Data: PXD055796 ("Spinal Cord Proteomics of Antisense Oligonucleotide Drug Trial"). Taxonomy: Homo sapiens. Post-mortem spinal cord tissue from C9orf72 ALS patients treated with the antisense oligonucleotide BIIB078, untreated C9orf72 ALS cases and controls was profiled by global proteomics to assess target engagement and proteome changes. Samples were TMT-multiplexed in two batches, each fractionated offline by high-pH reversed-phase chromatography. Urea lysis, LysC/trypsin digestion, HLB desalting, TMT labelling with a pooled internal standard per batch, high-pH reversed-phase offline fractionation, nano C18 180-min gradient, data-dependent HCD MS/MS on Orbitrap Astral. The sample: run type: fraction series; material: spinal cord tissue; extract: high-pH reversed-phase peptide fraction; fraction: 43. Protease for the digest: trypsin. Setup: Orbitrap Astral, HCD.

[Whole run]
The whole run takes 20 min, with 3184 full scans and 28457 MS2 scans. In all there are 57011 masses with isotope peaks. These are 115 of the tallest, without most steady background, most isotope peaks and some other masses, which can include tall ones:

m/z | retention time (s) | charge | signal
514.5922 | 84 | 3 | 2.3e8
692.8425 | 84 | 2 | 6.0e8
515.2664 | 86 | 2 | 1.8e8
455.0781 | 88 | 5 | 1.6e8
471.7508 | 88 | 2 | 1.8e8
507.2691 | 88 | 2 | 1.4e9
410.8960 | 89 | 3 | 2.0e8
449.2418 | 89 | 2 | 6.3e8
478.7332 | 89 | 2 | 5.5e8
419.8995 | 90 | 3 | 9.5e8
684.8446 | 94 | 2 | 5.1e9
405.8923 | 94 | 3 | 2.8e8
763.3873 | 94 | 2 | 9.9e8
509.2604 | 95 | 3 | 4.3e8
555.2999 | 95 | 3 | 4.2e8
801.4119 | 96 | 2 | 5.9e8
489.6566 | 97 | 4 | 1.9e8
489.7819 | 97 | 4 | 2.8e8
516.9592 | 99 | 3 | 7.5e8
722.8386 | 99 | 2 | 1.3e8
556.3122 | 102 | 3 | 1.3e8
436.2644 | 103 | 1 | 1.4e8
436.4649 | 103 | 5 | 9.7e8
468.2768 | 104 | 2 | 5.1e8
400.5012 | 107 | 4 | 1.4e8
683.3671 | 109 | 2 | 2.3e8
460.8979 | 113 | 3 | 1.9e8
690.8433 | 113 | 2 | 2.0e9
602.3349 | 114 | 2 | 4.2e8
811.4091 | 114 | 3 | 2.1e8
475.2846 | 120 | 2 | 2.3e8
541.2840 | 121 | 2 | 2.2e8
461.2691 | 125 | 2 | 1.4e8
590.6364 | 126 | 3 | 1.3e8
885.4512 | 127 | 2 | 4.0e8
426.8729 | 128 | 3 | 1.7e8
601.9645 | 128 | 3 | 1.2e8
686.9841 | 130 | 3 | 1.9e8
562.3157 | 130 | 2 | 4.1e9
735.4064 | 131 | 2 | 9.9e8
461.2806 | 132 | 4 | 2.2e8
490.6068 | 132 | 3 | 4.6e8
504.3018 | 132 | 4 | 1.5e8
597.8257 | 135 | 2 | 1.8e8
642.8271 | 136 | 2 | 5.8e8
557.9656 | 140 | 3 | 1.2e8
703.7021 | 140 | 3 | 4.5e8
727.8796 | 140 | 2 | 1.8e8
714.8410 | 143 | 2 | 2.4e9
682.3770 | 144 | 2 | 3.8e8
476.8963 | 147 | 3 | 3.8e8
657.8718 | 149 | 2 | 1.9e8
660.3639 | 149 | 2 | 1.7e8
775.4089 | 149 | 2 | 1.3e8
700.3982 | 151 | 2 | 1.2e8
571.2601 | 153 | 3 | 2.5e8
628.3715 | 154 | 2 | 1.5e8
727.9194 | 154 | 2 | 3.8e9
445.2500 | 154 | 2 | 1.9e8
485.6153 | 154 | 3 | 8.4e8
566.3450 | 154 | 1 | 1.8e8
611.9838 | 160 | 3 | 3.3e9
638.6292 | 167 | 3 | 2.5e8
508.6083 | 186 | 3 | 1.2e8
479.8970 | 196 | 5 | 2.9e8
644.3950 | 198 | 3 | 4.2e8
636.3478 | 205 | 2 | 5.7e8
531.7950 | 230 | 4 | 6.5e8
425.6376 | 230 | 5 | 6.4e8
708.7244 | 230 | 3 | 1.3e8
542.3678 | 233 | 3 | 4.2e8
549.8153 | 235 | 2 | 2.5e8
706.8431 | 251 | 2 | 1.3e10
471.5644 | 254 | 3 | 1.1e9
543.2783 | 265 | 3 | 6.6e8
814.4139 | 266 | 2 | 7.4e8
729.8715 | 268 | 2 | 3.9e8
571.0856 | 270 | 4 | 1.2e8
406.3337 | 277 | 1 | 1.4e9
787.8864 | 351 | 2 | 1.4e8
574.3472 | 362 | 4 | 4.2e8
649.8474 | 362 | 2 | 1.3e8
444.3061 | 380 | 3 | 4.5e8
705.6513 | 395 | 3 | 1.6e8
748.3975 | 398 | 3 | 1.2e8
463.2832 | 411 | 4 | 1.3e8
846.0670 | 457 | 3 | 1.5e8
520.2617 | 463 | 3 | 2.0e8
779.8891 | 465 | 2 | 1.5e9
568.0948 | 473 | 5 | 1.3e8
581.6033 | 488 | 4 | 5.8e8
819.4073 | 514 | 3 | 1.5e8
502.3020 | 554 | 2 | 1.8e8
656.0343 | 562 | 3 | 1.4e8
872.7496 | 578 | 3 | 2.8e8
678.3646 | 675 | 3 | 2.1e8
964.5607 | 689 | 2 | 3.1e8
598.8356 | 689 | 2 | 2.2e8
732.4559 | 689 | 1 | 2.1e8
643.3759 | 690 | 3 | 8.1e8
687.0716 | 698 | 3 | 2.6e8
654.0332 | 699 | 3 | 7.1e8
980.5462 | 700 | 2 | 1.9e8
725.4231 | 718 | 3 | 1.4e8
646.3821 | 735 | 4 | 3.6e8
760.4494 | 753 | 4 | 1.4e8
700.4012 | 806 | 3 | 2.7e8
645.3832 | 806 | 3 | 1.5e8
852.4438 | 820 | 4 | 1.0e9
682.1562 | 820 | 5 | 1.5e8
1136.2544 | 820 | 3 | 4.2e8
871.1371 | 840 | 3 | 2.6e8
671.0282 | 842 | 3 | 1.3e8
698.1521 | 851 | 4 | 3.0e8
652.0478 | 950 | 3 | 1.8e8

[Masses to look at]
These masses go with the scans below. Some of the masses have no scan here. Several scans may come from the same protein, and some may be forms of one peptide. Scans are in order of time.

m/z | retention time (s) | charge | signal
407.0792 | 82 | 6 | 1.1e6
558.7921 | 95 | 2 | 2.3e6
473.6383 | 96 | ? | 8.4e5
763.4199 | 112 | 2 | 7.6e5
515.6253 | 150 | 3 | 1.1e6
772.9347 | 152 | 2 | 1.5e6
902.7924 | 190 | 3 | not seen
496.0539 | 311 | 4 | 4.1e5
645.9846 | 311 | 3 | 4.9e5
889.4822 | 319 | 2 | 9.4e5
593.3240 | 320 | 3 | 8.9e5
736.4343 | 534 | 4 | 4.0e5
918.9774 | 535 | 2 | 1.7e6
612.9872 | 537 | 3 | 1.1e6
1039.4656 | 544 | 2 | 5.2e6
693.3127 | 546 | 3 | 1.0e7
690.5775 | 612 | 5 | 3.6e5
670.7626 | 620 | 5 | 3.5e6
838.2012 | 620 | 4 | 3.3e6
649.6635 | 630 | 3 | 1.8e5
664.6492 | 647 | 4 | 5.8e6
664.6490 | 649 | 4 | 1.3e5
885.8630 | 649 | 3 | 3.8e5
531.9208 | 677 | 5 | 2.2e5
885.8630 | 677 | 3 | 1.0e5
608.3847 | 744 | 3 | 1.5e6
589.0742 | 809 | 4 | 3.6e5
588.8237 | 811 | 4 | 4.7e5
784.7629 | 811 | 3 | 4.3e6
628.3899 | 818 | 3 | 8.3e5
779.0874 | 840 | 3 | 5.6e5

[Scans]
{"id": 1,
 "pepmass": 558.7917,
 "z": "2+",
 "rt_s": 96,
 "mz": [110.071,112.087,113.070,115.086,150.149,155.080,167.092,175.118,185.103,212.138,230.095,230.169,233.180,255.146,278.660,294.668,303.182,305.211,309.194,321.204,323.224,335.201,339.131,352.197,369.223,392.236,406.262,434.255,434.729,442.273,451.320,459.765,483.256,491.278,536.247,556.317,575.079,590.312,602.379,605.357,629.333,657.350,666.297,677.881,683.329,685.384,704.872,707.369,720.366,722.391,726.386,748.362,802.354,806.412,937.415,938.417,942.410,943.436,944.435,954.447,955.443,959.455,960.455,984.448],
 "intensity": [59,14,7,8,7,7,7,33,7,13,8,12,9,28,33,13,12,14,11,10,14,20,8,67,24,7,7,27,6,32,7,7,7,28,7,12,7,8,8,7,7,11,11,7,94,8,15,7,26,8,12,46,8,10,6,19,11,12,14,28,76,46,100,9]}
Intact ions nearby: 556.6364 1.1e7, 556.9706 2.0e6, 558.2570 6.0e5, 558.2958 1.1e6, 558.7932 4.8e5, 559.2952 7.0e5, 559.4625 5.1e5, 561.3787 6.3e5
Sequences that fit:
1. (+304.21)-EGPC(+57.02)PPR - 0.60
2. none of these - 0.40
Peak identities:
112.087,immonium R-NH3
175.118,y1
255.146,y2-NH3
305.211,tag ion
352.197,y3-NH3
369.223,y3
406.262,a1
434.255,b1
491.278,b2
666.297,y6-NH3
683.329,y6
720.366,a4
748.362,b4

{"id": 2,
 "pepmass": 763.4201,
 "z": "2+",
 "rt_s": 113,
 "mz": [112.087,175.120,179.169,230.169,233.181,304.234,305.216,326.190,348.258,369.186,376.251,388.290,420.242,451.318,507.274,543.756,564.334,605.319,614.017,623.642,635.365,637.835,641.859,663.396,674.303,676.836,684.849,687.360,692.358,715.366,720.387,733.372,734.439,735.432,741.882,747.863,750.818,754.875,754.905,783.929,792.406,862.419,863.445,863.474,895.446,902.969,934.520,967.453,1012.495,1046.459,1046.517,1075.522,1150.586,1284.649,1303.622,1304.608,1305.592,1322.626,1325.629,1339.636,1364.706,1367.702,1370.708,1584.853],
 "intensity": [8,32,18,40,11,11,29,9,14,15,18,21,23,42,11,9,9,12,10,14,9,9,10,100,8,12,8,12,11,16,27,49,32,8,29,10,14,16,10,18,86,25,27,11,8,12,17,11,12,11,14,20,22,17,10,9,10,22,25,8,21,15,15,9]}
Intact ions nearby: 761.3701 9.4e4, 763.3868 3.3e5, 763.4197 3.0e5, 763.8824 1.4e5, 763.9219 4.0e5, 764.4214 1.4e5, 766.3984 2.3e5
Sequences that fit:
1. (+304.21)-ASEAEAPDK(+304.21) - 0.99
Peak identities:
305.216,tag ion
348.258,a1
376.251,b1
451.318,y1
564.334,a3
663.396,y3
734.439,y4
754.905,precursor-NH3²⁺
792.406,b5
863.445,b6
863.474,y5
934.520,y6
1046.517,y7-NH3
1075.522,b8
1150.586,y8

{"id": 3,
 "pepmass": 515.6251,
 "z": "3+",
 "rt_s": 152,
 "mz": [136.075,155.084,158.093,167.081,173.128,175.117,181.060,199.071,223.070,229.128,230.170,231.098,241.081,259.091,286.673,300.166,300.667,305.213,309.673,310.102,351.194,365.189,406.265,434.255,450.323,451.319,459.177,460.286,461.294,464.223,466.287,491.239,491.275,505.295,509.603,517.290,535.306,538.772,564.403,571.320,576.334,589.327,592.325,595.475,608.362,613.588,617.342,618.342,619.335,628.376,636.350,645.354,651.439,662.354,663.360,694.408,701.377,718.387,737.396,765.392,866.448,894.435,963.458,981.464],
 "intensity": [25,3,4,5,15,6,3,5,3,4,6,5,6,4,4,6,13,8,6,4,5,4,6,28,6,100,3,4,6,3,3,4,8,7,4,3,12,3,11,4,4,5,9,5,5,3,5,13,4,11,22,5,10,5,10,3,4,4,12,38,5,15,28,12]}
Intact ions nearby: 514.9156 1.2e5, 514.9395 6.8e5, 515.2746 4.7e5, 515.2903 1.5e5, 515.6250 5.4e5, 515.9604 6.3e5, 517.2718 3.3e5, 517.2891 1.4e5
Sequences that fit:
1. (+304.21)-ETTEESIK(+304.21) - 0.99
Peak identities:
231.098,internal TE
241.081,internal EE-H2O
259.091,internal EE
305.213,tag ion
406.265,a1
434.255,b1
451.319,y1
517.290,b2-H2O
535.306,b2
564.403,y2
608.362,a3
618.342,b3-H2O
636.350,b3
651.439,y3
737.396,a4
765.392,b4
894.435,b5
963.458,b6-H2O
981.464,b6

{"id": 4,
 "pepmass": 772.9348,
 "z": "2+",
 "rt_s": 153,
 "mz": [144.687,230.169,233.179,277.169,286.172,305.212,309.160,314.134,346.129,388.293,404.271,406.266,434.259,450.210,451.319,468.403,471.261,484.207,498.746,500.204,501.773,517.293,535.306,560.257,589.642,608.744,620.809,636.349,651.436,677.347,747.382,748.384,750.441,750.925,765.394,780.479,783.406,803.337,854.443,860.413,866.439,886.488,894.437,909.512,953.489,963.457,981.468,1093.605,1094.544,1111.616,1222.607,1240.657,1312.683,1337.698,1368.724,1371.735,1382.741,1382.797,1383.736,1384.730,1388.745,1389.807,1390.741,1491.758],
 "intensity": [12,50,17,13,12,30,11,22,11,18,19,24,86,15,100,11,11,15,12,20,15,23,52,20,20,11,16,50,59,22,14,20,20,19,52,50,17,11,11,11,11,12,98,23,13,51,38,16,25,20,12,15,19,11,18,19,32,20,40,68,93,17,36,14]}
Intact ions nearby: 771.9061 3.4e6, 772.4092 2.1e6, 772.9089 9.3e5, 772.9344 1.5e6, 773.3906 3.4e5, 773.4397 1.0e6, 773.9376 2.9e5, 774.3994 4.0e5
Same neutral mass as scan 3, in a different charge state and at about the same time. The peaks in common include that scan's b1, b2, b3, b4, b5, b6, y1 and y3.
Sequences that fit:
1. (+304.21)-ETTEESIK(+304.21) - 0.99
Peak identities:
305.212,tag ion
406.266,a1
434.259,b1
451.319,y1
517.293,b2-H2O
535.306,b2
636.349,b3
651.436,y3
747.382,b4-H2O
765.394,b4
780.479,y4
866.439,a5
894.437,b5
909.512,y5
963.457,b6-H2O
981.468,b6
1093.605,y7-H2O
1094.544,b7
1111.616,y7

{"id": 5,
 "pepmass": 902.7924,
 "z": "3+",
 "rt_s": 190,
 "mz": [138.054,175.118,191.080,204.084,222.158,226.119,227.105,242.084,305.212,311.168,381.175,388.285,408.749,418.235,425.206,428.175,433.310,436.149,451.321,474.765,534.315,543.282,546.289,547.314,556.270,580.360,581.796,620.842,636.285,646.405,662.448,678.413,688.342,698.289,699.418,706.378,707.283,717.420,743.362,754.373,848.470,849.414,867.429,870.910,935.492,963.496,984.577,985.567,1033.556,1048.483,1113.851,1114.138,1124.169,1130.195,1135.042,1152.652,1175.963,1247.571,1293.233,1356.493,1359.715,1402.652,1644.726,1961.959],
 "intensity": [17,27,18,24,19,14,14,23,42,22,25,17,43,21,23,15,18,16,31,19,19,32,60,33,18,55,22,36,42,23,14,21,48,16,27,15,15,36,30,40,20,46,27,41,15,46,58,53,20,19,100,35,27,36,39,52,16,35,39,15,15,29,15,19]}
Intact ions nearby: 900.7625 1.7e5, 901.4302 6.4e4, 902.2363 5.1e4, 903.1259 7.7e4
Sequences that fit:
1. (+304.21)-GETEELQANAC(+57.02)TNPAVHEK(+304.21) - 0.90
Peak identities:
305.212,tag ion
408.749,y4²⁺
433.310,y1-H2O
451.321,y1
580.360,y2
699.418,y3-H2O
717.420,y3
963.496,b6
984.577,y6
1359.715,y9

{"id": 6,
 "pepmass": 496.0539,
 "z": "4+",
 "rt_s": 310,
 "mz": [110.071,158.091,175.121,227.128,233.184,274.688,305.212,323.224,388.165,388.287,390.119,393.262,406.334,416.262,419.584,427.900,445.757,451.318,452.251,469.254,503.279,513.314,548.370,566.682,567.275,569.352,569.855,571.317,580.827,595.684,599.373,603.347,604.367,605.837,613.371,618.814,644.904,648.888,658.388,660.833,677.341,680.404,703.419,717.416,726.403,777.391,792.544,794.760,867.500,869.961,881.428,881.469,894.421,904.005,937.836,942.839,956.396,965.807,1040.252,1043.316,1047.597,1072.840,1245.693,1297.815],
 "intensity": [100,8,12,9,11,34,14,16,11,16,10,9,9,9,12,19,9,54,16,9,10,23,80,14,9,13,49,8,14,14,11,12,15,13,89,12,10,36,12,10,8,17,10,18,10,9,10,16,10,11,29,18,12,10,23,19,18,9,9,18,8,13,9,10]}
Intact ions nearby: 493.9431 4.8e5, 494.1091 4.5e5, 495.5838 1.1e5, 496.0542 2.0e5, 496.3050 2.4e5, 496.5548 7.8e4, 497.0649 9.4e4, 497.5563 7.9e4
Sequences that fit:
1. (+304.21)-RPLPWALSAHPK(+304.21) - 0.98
Peak identities:
110.071,immonium H
274.688,y2²⁺
305.212,tag ion
451.318,y1
513.314,b6²⁺
548.370,y2
569.855,b7²⁺
604.367,b8-H2O²⁺
613.371,b8²⁺
648.888,b9²⁺
703.419,y10-H2O²⁺
717.416,b10²⁺

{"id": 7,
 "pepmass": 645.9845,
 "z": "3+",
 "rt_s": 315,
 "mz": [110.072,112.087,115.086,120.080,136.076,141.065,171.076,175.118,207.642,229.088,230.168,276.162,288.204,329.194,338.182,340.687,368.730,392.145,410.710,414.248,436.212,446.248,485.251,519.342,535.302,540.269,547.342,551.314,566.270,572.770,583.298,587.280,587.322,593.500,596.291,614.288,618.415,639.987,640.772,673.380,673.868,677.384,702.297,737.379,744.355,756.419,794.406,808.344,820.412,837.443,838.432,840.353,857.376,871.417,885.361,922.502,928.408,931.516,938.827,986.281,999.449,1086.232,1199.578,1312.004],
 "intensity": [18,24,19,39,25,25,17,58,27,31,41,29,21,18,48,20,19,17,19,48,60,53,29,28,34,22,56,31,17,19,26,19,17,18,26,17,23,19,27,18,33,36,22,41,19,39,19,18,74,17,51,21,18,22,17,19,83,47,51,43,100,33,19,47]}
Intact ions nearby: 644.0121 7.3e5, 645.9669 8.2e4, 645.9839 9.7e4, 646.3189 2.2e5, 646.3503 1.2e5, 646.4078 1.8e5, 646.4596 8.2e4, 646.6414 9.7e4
Sequences that fit:
1. (+304.21)-VM(+15.99)EGTVAAQDEFYR - 0.99
Peak identities:
112.087,immonium R-NH3
120.080,immonium F
136.076,immonium Y
175.118,y1
338.182,y2
392.145,internal DEF
485.251,y3
551.314,b2
596.291,y4-H2O
614.288,y4
639.987,precursor-H2O³⁺
673.380,b4-CH4SO
737.379,b4
820.412,b5-H2O
838.432,b5
840.353,y6-NH3
857.376,y6
928.408,y7
999.449,y8
1199.578,y10

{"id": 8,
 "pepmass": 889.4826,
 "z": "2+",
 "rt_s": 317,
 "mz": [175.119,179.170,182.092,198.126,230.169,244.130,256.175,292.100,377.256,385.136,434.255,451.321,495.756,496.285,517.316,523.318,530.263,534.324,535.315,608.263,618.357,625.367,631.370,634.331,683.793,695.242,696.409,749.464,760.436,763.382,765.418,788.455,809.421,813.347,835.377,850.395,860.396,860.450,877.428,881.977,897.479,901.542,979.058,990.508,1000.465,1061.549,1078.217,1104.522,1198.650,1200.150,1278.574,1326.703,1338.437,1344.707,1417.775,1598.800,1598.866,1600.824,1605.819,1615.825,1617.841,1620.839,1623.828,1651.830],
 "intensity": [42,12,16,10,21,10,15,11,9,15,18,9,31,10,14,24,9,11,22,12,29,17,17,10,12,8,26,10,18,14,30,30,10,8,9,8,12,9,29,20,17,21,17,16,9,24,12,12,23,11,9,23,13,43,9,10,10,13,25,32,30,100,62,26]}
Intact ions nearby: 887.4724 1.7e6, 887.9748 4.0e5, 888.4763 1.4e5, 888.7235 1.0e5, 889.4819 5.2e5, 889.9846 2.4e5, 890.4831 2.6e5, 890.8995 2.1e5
Sequences that fit:
1. (+304.21)-EEAENIAVTSGVVR - 0.99
Peak identities:
175.119,y1
244.130,internal SGV
256.175,y2-H2O
434.255,b1
517.316,y5
535.315,a2
618.357,y6
634.331,b3
763.382,b4
788.455,y8
860.396,b5-NH3
877.428,b5
901.542,y9
990.508,b6
1061.549,b7
1198.650,y12-NH3
1326.703,y13-H2O
1344.707,y13

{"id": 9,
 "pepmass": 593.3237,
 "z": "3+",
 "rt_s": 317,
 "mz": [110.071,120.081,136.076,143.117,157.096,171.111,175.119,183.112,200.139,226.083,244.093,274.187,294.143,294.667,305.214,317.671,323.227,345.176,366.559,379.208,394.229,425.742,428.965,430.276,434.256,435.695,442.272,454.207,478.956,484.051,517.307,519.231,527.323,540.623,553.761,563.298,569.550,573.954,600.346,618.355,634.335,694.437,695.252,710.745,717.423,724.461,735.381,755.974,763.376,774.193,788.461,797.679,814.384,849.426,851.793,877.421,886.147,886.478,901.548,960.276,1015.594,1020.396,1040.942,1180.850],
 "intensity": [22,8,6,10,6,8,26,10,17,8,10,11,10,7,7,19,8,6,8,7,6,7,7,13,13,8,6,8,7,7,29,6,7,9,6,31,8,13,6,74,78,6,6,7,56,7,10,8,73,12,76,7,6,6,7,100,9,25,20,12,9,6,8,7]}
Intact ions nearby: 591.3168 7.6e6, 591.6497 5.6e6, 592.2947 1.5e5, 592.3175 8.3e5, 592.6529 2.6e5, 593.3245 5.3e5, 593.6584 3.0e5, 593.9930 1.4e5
Same neutral mass as scan 8, in a different charge state and at about the same time. Shared peaks include that scan's b3, b4, b5, y1, y5, y6, y8 and y9.
Sequences that fit:
1. (+304.21)-EEAENIAVTSGVVR - 0.99
Peak identities:
143.117,internal AV-CO
157.096,internal GV
171.111,internal AV
175.119,y1
226.083,internal EN-H2O
244.093,internal EN
274.187,y2
305.214,tag ion
345.176,internal VTSG
430.276,y4
434.256,b1
442.272,y9-H2O²⁺
517.307,y5
563.298,b2
600.346,y6-H2O
618.355,y6
634.335,b3
717.423,y7
735.381,a4
763.376,b4
788.461,y8
849.426,a5
877.421,b5
901.548,y9
1015.594,y10

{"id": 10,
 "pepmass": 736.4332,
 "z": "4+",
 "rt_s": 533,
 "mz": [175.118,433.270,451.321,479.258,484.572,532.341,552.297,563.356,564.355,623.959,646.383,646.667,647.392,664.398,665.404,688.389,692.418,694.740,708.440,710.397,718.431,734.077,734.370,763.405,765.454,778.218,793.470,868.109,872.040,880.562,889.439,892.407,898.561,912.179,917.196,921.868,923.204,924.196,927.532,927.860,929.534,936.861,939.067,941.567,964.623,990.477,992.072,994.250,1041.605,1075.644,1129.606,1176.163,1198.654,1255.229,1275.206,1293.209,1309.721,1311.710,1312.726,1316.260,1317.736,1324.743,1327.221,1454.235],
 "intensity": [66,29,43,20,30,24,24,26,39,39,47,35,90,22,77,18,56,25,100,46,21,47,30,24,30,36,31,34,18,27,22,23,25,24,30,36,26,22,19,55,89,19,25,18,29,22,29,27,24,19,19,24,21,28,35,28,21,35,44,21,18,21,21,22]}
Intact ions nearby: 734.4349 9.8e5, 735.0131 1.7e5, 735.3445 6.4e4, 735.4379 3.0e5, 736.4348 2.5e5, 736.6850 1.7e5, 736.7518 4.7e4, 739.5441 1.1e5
Sequences that fit:
1. (+304.21)-QVNITVQK(+304.21)K(+304.21)VSQWWER at M+1 - 0.65
2. none of these - 0.35
Peak identities:
175.118,y1
433.270,b1
532.341,b2
646.383,b3
647.392,b3 13C
694.740,y11³⁺
923.204,b15³⁺
941.567,b6-H2O
990.477,y7
992.072,y10²⁺
1041.605,y11²⁺
1255.229,y15²⁺

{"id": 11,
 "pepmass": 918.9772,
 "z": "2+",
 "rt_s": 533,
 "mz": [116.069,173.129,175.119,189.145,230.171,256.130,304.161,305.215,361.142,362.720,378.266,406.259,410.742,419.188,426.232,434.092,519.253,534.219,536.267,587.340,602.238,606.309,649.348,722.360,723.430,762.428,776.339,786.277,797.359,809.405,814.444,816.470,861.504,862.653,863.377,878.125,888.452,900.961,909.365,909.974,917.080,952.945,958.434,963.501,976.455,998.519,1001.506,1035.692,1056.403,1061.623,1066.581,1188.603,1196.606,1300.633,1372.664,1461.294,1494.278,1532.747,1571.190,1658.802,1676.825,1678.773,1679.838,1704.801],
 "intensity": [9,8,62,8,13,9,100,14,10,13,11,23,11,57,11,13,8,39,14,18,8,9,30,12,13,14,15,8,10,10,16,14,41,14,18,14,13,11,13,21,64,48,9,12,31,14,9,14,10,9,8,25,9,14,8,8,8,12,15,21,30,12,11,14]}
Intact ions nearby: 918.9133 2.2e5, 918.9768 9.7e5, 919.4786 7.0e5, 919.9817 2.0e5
Sequences that fit:
1. (+304.21)-TNELVLSLEDDER - 0.99
Peak identities:
175.119,y1
304.161,y2
305.215,tag ion
378.266,a1
406.259,b1
419.188,y3
534.219,y4
649.348,b3
762.428,b4
776.339,y6
861.504,b5
863.377,y7
909.974,precursor-H2O²⁺
958.434,y8-H2O
976.455,y8
1061.623,b7
1188.603,y10
1300.633,y11-NH3

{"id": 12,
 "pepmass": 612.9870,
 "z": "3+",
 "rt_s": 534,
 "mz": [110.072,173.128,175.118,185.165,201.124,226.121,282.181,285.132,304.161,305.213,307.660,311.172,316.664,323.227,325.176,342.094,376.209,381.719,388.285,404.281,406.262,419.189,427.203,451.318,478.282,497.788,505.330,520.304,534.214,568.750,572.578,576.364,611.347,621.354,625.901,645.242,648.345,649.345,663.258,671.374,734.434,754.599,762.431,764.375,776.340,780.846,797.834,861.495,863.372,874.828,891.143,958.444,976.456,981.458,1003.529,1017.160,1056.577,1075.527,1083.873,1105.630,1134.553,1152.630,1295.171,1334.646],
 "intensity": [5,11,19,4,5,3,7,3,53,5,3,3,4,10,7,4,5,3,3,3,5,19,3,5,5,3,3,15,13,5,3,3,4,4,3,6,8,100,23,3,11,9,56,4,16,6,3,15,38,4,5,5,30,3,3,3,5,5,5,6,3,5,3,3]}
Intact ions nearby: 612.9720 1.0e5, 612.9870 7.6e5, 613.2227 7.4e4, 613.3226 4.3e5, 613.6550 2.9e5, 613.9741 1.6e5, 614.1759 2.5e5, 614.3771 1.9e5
The same neutral mass as scan 11, at another charge and at about the same time. Shared peaks include that scan's b5, y1, y2, y3, y4, y6, y7 and y8.
Sequences that fit:
1. (+304.21)-TNELVLSLEDDER - 0.99
Peak identities:
173.128,internal LS-CO
175.118,y1
201.124,internal LS
304.161,y2
305.213,tag ion
406.262,b1
419.189,y3
520.304,b2
534.214,y4
621.354,a3
645.242,y5-H2O
649.345,b3
663.258,y5
734.434,a4
762.431,b4
776.340,y6
861.495,b5
863.372,y7
958.444,y8-H2O
976.456,y8
1075.527,y9

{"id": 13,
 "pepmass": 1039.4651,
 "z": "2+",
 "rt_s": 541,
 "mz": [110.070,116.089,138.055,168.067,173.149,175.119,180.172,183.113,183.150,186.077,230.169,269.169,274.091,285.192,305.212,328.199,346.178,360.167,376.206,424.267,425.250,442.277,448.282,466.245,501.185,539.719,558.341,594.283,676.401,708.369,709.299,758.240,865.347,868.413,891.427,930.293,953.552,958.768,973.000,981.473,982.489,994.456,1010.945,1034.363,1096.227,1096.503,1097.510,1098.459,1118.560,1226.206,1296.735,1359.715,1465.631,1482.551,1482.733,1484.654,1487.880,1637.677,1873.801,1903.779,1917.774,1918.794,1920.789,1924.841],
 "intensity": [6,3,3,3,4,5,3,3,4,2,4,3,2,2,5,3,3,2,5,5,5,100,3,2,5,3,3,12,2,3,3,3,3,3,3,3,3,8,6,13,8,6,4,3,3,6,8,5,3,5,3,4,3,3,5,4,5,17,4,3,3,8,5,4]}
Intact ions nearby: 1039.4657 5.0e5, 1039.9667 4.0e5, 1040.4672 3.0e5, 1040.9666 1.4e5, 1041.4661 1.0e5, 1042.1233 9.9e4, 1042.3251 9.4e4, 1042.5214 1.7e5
Sequences that fit:
1. (+304.21)-C(+57.02)ELC(+57.02)DDGYFGDPLGR - 0.90
Peak identities:
175.119,y1
305.212,tag ion
328.199,y3-NH3
424.267,y4-H2O
425.250,y4-NH3
442.277,y4
594.283,b2
981.473,y9
1096.503,y10
1097.510,y10 13C
1484.654,y13
1903.779,b14

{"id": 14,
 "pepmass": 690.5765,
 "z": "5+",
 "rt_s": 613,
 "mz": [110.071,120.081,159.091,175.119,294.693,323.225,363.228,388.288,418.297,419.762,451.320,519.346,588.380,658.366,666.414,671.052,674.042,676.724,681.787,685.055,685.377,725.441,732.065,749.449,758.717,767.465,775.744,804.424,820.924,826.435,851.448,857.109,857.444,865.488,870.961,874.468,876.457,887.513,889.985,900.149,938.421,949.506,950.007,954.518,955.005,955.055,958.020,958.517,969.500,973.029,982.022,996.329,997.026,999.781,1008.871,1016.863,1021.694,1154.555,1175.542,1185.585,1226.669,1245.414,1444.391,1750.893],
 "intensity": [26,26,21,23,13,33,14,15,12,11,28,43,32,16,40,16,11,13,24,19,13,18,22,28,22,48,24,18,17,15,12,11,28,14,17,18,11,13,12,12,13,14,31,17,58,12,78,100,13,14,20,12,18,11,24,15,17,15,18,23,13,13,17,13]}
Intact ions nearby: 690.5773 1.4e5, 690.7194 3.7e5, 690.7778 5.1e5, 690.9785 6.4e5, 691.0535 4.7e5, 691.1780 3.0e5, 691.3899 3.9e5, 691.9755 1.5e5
Sequences that fit:
1. (+304.21)-LTFTIGTSMTTGRPNVITWNDIHHK(+304.21) - 0.90
Peak identities:
110.071,immonium H
120.081,immonium F
159.091,immonium W
294.693,y2²⁺
363.228,y3²⁺
418.297,b1
419.762,y4²⁺
451.320,y1
519.346,b2
588.380,y2
666.414,b3
725.441,y3
749.449,b4-H2O
767.465,b4
804.424,y18³⁺
857.109,y20³⁺
857.444,y20³⁺ 13C
876.457,b14-NH3²⁺
954.518,b23³⁺
958.517,y13-H2O²⁺

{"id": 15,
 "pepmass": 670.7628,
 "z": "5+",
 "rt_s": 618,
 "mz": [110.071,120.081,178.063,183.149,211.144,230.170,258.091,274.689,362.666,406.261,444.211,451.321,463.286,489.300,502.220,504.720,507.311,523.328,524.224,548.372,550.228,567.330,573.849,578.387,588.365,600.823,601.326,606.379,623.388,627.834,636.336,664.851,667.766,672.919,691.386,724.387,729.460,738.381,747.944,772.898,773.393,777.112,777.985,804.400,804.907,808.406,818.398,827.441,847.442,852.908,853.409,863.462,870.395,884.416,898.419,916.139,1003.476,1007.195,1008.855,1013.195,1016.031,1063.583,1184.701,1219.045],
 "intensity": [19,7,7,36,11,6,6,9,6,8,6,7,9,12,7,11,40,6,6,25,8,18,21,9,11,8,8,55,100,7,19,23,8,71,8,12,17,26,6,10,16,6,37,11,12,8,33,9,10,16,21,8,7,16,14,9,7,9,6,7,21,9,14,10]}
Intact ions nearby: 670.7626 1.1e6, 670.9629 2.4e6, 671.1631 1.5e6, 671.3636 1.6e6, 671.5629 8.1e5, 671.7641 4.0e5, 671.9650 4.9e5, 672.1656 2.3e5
Sequences that fit:
1. (+304.21)-TTVPC(+57.02)VTHAGFC(+57.02)C(+57.02)PLVVTMRPIPK(+304.21) - 0.99
Peak identities:
110.071,immonium H
120.081,immonium F
183.149,internal PL-CO
211.144,internal PL
258.091,internal PC(+57.02)
274.689,y2²⁺
406.261,b1
451.321,y1
489.300,b2-H2O
507.311,b2
523.328,y6²⁺
548.372,y2
573.849,y7²⁺
578.387,a3
588.365,b3-H2O
600.823,b8²⁺
601.326,b8²⁺ 13C
606.379,b3
623.388,y8²⁺
636.336,b9²⁺
664.851,b10²⁺
672.919,y9²⁺
729.460,y10²⁺
738.381,b11²⁺
777.985,y11²⁺
818.398,b12²⁺
863.462,b5
898.419,b13²⁺
1003.476,b15²⁺
1063.583,b7

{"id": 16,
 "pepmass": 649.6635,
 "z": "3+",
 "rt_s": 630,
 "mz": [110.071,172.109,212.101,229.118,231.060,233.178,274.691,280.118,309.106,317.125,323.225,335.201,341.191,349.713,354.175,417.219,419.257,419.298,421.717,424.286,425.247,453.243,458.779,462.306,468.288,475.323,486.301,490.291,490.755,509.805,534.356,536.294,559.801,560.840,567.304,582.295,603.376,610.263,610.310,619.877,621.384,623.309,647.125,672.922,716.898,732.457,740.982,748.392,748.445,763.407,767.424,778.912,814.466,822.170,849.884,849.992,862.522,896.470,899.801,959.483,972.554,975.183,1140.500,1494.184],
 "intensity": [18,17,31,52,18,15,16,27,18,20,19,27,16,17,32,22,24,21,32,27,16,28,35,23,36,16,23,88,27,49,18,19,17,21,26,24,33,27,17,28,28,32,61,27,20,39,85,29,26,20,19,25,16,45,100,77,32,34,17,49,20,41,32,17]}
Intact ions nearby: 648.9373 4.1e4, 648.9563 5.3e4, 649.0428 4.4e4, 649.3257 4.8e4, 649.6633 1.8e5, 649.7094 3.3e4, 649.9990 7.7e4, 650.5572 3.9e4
Sequences that fit: unidentified

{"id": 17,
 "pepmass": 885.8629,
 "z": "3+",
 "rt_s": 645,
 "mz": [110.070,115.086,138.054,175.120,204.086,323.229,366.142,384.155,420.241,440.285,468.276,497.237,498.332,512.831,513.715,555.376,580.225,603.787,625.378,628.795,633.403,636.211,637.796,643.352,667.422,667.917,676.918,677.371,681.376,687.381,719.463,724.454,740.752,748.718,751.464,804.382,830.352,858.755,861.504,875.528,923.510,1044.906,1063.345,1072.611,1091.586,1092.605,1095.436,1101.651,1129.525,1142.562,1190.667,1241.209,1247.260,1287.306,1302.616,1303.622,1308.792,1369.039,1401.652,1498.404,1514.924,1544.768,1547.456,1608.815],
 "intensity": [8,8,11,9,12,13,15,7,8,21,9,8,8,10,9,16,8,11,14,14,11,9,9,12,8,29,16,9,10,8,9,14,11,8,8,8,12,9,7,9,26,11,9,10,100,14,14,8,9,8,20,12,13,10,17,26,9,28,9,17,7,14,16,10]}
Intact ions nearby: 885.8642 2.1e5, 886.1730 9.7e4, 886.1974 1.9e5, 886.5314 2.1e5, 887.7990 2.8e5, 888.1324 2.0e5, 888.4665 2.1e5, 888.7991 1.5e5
Sequences that fit:
1. (+304.21)-K(+304.21)ISSIQSIVPALEIANAHR - 0.90
Peak identities:
110.070,immonium H
175.120,y1
512.831,b4²⁺
633.403,b6²⁺
667.917,b7-H2O²⁺
676.918,b7²⁺
681.376,y6
687.381,y13-NH3²⁺
724.454,b8-H2O²⁺
923.510,y8
1091.586,y10
1190.667,y11
1241.209,b18²⁺

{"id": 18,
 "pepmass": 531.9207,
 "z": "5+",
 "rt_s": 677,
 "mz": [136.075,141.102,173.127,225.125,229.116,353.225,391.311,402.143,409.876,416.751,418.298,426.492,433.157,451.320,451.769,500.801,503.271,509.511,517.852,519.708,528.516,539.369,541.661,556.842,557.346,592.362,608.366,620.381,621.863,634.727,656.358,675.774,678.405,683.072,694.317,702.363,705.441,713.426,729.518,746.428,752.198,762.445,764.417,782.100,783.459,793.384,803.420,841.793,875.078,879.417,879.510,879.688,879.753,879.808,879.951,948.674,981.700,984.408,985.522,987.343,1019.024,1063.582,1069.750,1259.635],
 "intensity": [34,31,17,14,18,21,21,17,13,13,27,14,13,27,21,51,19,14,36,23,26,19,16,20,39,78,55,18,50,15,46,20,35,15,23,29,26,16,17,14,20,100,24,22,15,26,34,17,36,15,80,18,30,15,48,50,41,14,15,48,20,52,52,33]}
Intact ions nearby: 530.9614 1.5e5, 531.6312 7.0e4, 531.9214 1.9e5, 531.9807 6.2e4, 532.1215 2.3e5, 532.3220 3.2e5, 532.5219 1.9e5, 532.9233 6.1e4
Sequences that fit:
1. (+304.21)-ISSIQSIVPALEIANAHRK(+304.21) - 0.99
Peak identities:
418.298,b1
451.320,y1
500.801,y6²⁺
528.516,precursor-NH3⁵⁺
541.661,y12³⁺
557.346,y7²⁺
592.362,b3
608.366,y14³⁺
621.863,y8²⁺
678.405,y9²⁺
705.441,b4
762.445,y11²⁺

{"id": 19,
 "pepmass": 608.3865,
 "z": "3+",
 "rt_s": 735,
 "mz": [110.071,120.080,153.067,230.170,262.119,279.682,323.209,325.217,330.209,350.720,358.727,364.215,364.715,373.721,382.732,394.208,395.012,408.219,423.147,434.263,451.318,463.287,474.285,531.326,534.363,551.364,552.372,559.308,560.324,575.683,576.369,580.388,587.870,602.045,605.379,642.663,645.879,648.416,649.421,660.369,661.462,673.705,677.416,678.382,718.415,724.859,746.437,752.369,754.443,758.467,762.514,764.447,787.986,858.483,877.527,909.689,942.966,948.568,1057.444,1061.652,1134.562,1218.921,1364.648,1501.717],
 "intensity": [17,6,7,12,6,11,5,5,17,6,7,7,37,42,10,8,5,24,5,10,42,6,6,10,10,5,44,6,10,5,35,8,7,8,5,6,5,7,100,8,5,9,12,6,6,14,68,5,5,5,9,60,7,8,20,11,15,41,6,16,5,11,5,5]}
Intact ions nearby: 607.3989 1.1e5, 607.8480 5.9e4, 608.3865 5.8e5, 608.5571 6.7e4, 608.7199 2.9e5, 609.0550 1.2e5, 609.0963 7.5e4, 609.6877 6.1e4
Sequences that fit:
1. (+304.21)-GTLTSLALLPTK(+304.21) - 0.99
Peak identities:
325.217,y3²⁺
451.318,y1
463.287,b2
534.363,y2-H2O
552.372,y2
576.369,b3
649.421,y3
677.416,b4
746.437,b5-H2O
762.514,y4
764.447,b5
877.527,b6
948.568,b7
1061.652,b8

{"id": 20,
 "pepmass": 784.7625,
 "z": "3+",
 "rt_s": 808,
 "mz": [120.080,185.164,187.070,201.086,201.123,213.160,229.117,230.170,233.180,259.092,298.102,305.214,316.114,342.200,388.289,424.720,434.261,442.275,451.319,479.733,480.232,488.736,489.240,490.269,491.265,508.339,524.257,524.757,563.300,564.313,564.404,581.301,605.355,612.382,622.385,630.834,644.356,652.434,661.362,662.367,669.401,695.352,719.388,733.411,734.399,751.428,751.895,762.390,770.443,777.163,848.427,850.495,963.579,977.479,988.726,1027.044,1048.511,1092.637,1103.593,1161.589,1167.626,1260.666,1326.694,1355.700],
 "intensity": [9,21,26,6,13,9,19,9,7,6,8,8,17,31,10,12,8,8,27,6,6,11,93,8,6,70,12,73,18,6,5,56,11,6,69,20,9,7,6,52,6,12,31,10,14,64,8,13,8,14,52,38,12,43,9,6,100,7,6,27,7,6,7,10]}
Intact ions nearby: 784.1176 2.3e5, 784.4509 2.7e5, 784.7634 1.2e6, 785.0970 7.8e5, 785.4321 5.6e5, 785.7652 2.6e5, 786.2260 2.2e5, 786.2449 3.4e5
Sequences that fit:
1. (+304.21)-EEVGEEAIVELVENGK(+304.21) - 0.99
Peak identities:
185.164,internal IV-CO
187.070,internal GE
201.086,internal EA
201.123,internal EV-CO
213.160,internal IV
229.117,internal EV
259.092,internal EE
298.102,internal GEE-H2O
305.214,tag ion
316.114,internal GEE
342.200,internal IVE
434.261,b1
451.319,y1
508.339,y2
563.300,b2
564.313,y13³⁺
605.355,y3-NH3
622.385,y3
644.356,b3-H2O
662.367,b3
719.388,b4
733.411,y4-H2O
734.399,y4-NH3
751.428,y4
848.427,b5
850.495,y5
963.579,y6
977.479,b6
1048.511,b7
1092.637,y7
1161.589,b8
1260.666,b9

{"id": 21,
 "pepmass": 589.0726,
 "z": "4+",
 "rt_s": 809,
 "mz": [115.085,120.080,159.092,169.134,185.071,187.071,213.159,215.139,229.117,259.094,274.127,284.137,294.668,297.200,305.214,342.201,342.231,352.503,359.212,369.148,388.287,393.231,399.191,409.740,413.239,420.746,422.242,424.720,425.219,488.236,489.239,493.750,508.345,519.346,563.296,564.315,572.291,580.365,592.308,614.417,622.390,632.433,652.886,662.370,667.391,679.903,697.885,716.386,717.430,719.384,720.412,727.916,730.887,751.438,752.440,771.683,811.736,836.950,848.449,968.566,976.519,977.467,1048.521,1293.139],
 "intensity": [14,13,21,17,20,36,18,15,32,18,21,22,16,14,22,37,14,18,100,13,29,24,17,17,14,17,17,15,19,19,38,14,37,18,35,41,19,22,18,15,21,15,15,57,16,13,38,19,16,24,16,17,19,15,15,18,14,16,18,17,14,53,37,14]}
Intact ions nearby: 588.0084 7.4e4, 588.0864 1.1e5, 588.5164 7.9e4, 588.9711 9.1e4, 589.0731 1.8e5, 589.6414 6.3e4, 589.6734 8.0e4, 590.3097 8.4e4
Sequences that fit:
1. (+304.21)-EEVGEEAIVELVENGK(+304.21) at M+1 - 0.99
Peak identities:
305.214,tag ion
342.201,internal IVE
413.239,internal EAIV
508.345,y2
563.296,b2
622.390,y3
652.886,y9²⁺
662.370,b3
679.903,y10-NH3²⁺
719.384,b4
751.438,y4
752.440,y4 13C
836.950,y13-H2O²⁺
977.467,b6
1048.521,b7

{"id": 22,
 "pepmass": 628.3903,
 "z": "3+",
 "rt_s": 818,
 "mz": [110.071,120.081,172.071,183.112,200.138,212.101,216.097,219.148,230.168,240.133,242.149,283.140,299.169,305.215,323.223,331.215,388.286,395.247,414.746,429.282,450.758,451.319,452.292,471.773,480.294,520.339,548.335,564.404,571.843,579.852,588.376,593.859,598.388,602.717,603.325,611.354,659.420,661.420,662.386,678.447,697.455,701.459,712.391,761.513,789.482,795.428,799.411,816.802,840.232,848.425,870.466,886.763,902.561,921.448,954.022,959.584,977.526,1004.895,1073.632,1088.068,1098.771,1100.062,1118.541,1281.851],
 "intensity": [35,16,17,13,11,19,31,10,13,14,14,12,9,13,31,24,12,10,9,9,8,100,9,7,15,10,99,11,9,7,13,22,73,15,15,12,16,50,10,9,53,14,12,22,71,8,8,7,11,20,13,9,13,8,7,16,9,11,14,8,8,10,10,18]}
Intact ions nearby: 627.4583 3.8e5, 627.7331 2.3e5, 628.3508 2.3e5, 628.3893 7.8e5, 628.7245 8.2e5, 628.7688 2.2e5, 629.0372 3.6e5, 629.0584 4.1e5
Sequences that fit:
1. (+304.21)-SGVLQLGNIVFK(+304.21) - 0.99
Peak identities:
120.081,immonium F
172.071,internal GN
242.149,internal LQ
299.169,internal QLG
305.215,tag ion
451.319,y1
520.339,a3
548.335,b3
598.388,y2
661.420,b4
697.455,y3
789.482,b5
902.561,b6
959.584,b7
1073.632,b8

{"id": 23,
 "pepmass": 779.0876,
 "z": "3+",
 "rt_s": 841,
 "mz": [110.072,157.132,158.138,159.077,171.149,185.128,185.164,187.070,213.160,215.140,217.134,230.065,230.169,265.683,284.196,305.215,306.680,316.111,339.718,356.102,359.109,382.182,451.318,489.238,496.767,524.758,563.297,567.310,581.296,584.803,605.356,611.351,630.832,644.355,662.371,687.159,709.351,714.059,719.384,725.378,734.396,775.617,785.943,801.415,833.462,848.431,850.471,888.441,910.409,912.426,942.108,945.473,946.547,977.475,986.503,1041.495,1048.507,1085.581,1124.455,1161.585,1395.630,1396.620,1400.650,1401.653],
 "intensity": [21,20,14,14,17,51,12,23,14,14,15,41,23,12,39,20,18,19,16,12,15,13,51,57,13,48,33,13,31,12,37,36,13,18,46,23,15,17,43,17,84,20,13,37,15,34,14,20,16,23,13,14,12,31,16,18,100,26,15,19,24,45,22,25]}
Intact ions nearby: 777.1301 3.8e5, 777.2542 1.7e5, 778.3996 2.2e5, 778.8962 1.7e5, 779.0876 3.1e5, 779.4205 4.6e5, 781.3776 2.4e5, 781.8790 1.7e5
Compared with scan 20, this peptide measures about 17.02 Da lighter. Recurring here: that scan's b2, b3, b4, b5, b6, b7, b8 and y1. Moved by the same mass: that scan's y3 to 605.356, y4 to 734.396, y5 to 833.462, y6 to 946.547.
Sequences that fit:
1. (+304.21)-EEVGEEAIVELVEN(-17.03)GK(+304.21) - 0.75
2. none of these - 0.25
Peak identities:
284.196,internal AIV
305.215,tag ion
316.111,internal GEE
451.318,y1
563.297,b2
605.356,y3
644.355,b3-H2O
662.371,b3
719.384,b4
734.396,y4
833.462,y5
848.431,b5
946.547,y6
977.475,b6
1048.507,b7
1161.585,b8

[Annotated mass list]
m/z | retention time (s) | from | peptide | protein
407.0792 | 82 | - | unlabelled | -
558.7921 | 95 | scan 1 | (+304.21)-EGPC(+57.02)PPR (uncertain) | WDR81, if the peptide is right
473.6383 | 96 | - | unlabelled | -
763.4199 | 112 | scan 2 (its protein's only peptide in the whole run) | (+304.21)-ASEAEAPDK(+304.21) | CDKN2AIP (rests on one peptide)
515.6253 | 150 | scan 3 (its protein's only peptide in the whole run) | (+304.21)-ETTEESIK(+304.21) | GDA (rests on one peptide)
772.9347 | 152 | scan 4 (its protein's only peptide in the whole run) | (+304.21)-ETTEESIK(+304.21) | GDA (rests on one peptide)
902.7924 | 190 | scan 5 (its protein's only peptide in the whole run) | (+304.21)-GETEELQANAC(+57.02)TNPAVHEK(+304.21) | COQ3 (rests on one peptide)
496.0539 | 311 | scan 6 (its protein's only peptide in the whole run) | (+304.21)-RPLPWALSAHPK(+304.21) | MTHFR (rests on one peptide)
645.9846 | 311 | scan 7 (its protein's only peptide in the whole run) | (+304.21)-VM(+15.99)EGTVAAQDEFYR | CSK (rests on one peptide)
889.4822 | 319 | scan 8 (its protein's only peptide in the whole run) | (+304.21)-EEAENIAVTSGVVR | SNCG (rests on one peptide)
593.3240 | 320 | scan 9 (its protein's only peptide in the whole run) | (+304.21)-EEAENIAVTSGVVR | SNCG (rests on one peptide)
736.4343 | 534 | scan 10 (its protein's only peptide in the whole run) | (+304.21)-QVNITVQK(+304.21)K(+304.21)VSQWWER at M+1 (uncertain) | HACD3, if the peptide is right (rests on one peptide)
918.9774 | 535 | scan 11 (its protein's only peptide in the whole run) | (+304.21)-TNELVLSLEDDER | C2orf76 (rests on one peptide)
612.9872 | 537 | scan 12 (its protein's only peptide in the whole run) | (+304.21)-TNELVLSLEDDER | C2orf76 (rests on one peptide)
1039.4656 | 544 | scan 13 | (+304.21)-C(+57.02)ELC(+57.02)DDGYFGDPLGR | LAMC1
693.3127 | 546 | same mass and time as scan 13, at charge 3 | (+304.21)-C(+57.02)ELC(+57.02)DDGYFGDPLGR | LAMC1
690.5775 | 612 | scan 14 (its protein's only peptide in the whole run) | (+304.21)-LTFTIGTSMTTGRPNVITWNDIHHK(+304.21) | DTX3 (rests on one peptide)
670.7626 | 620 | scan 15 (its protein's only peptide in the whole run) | (+304.21)-TTVPC(+57.02)VTHAGFC(+57.02)C(+57.02)PLVVTMRPIPK(+304.21) | DGLUCY (rests on one peptide)
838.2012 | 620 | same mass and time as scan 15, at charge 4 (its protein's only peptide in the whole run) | (+304.21)-TTVPC(+57.02)VTHAGFC(+57.02)C(+57.02)PLVVTMRPIPK(+304.21) | DGLUCY (rests on one peptide)
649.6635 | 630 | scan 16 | unlabelled | -
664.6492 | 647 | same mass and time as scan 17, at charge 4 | (+304.21)-K(+304.21)ISSIQSIVPALEIANAHR | HSPD1
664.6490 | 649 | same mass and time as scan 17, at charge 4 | (+304.21)-K(+304.21)ISSIQSIVPALEIANAHR | HSPD1
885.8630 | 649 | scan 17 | (+304.21)-K(+304.21)ISSIQSIVPALEIANAHR | HSPD1
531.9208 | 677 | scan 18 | (+304.21)-ISSIQSIVPALEIANAHRK(+304.21) | HSPD1
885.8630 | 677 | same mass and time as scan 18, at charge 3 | (+304.21)-ISSIQSIVPALEIANAHRK(+304.21) | HSPD1
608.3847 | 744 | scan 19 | (+304.21)-GTLTSLALLPTK(+304.21) | WDR81
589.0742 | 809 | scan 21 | (+304.21)-EEVGEEAIVELVENGK(+304.21) at M+1 | MYH9
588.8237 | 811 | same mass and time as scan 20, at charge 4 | (+304.21)-EEVGEEAIVELVENGK(+304.21) | MYH9
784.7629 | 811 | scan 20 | (+304.21)-EEVGEEAIVELVENGK(+304.21) | MYH9
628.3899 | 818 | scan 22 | (+304.21)-SGVLQLGNIVFK(+304.21) | MYH9
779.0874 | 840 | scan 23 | (+304.21)-EEVGEEAIVELVEN(-17.03)GK(+304.21) (uncertain) | MYH9, if the peptide is right

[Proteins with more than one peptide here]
- Scans 17 and 18: 2 peptides of 60 kDa heat shock protein, mitochondrial (HSPD1, P10809). These scans cover residues 250-269 of its 573 residues.
- Scans 20, 21 and 22: 2 peptides of Myosin-9 (MYH9, P35579). These scans cover residues 48-63 and 344-355 of its 1960 residues. Scan 23 may belong here too.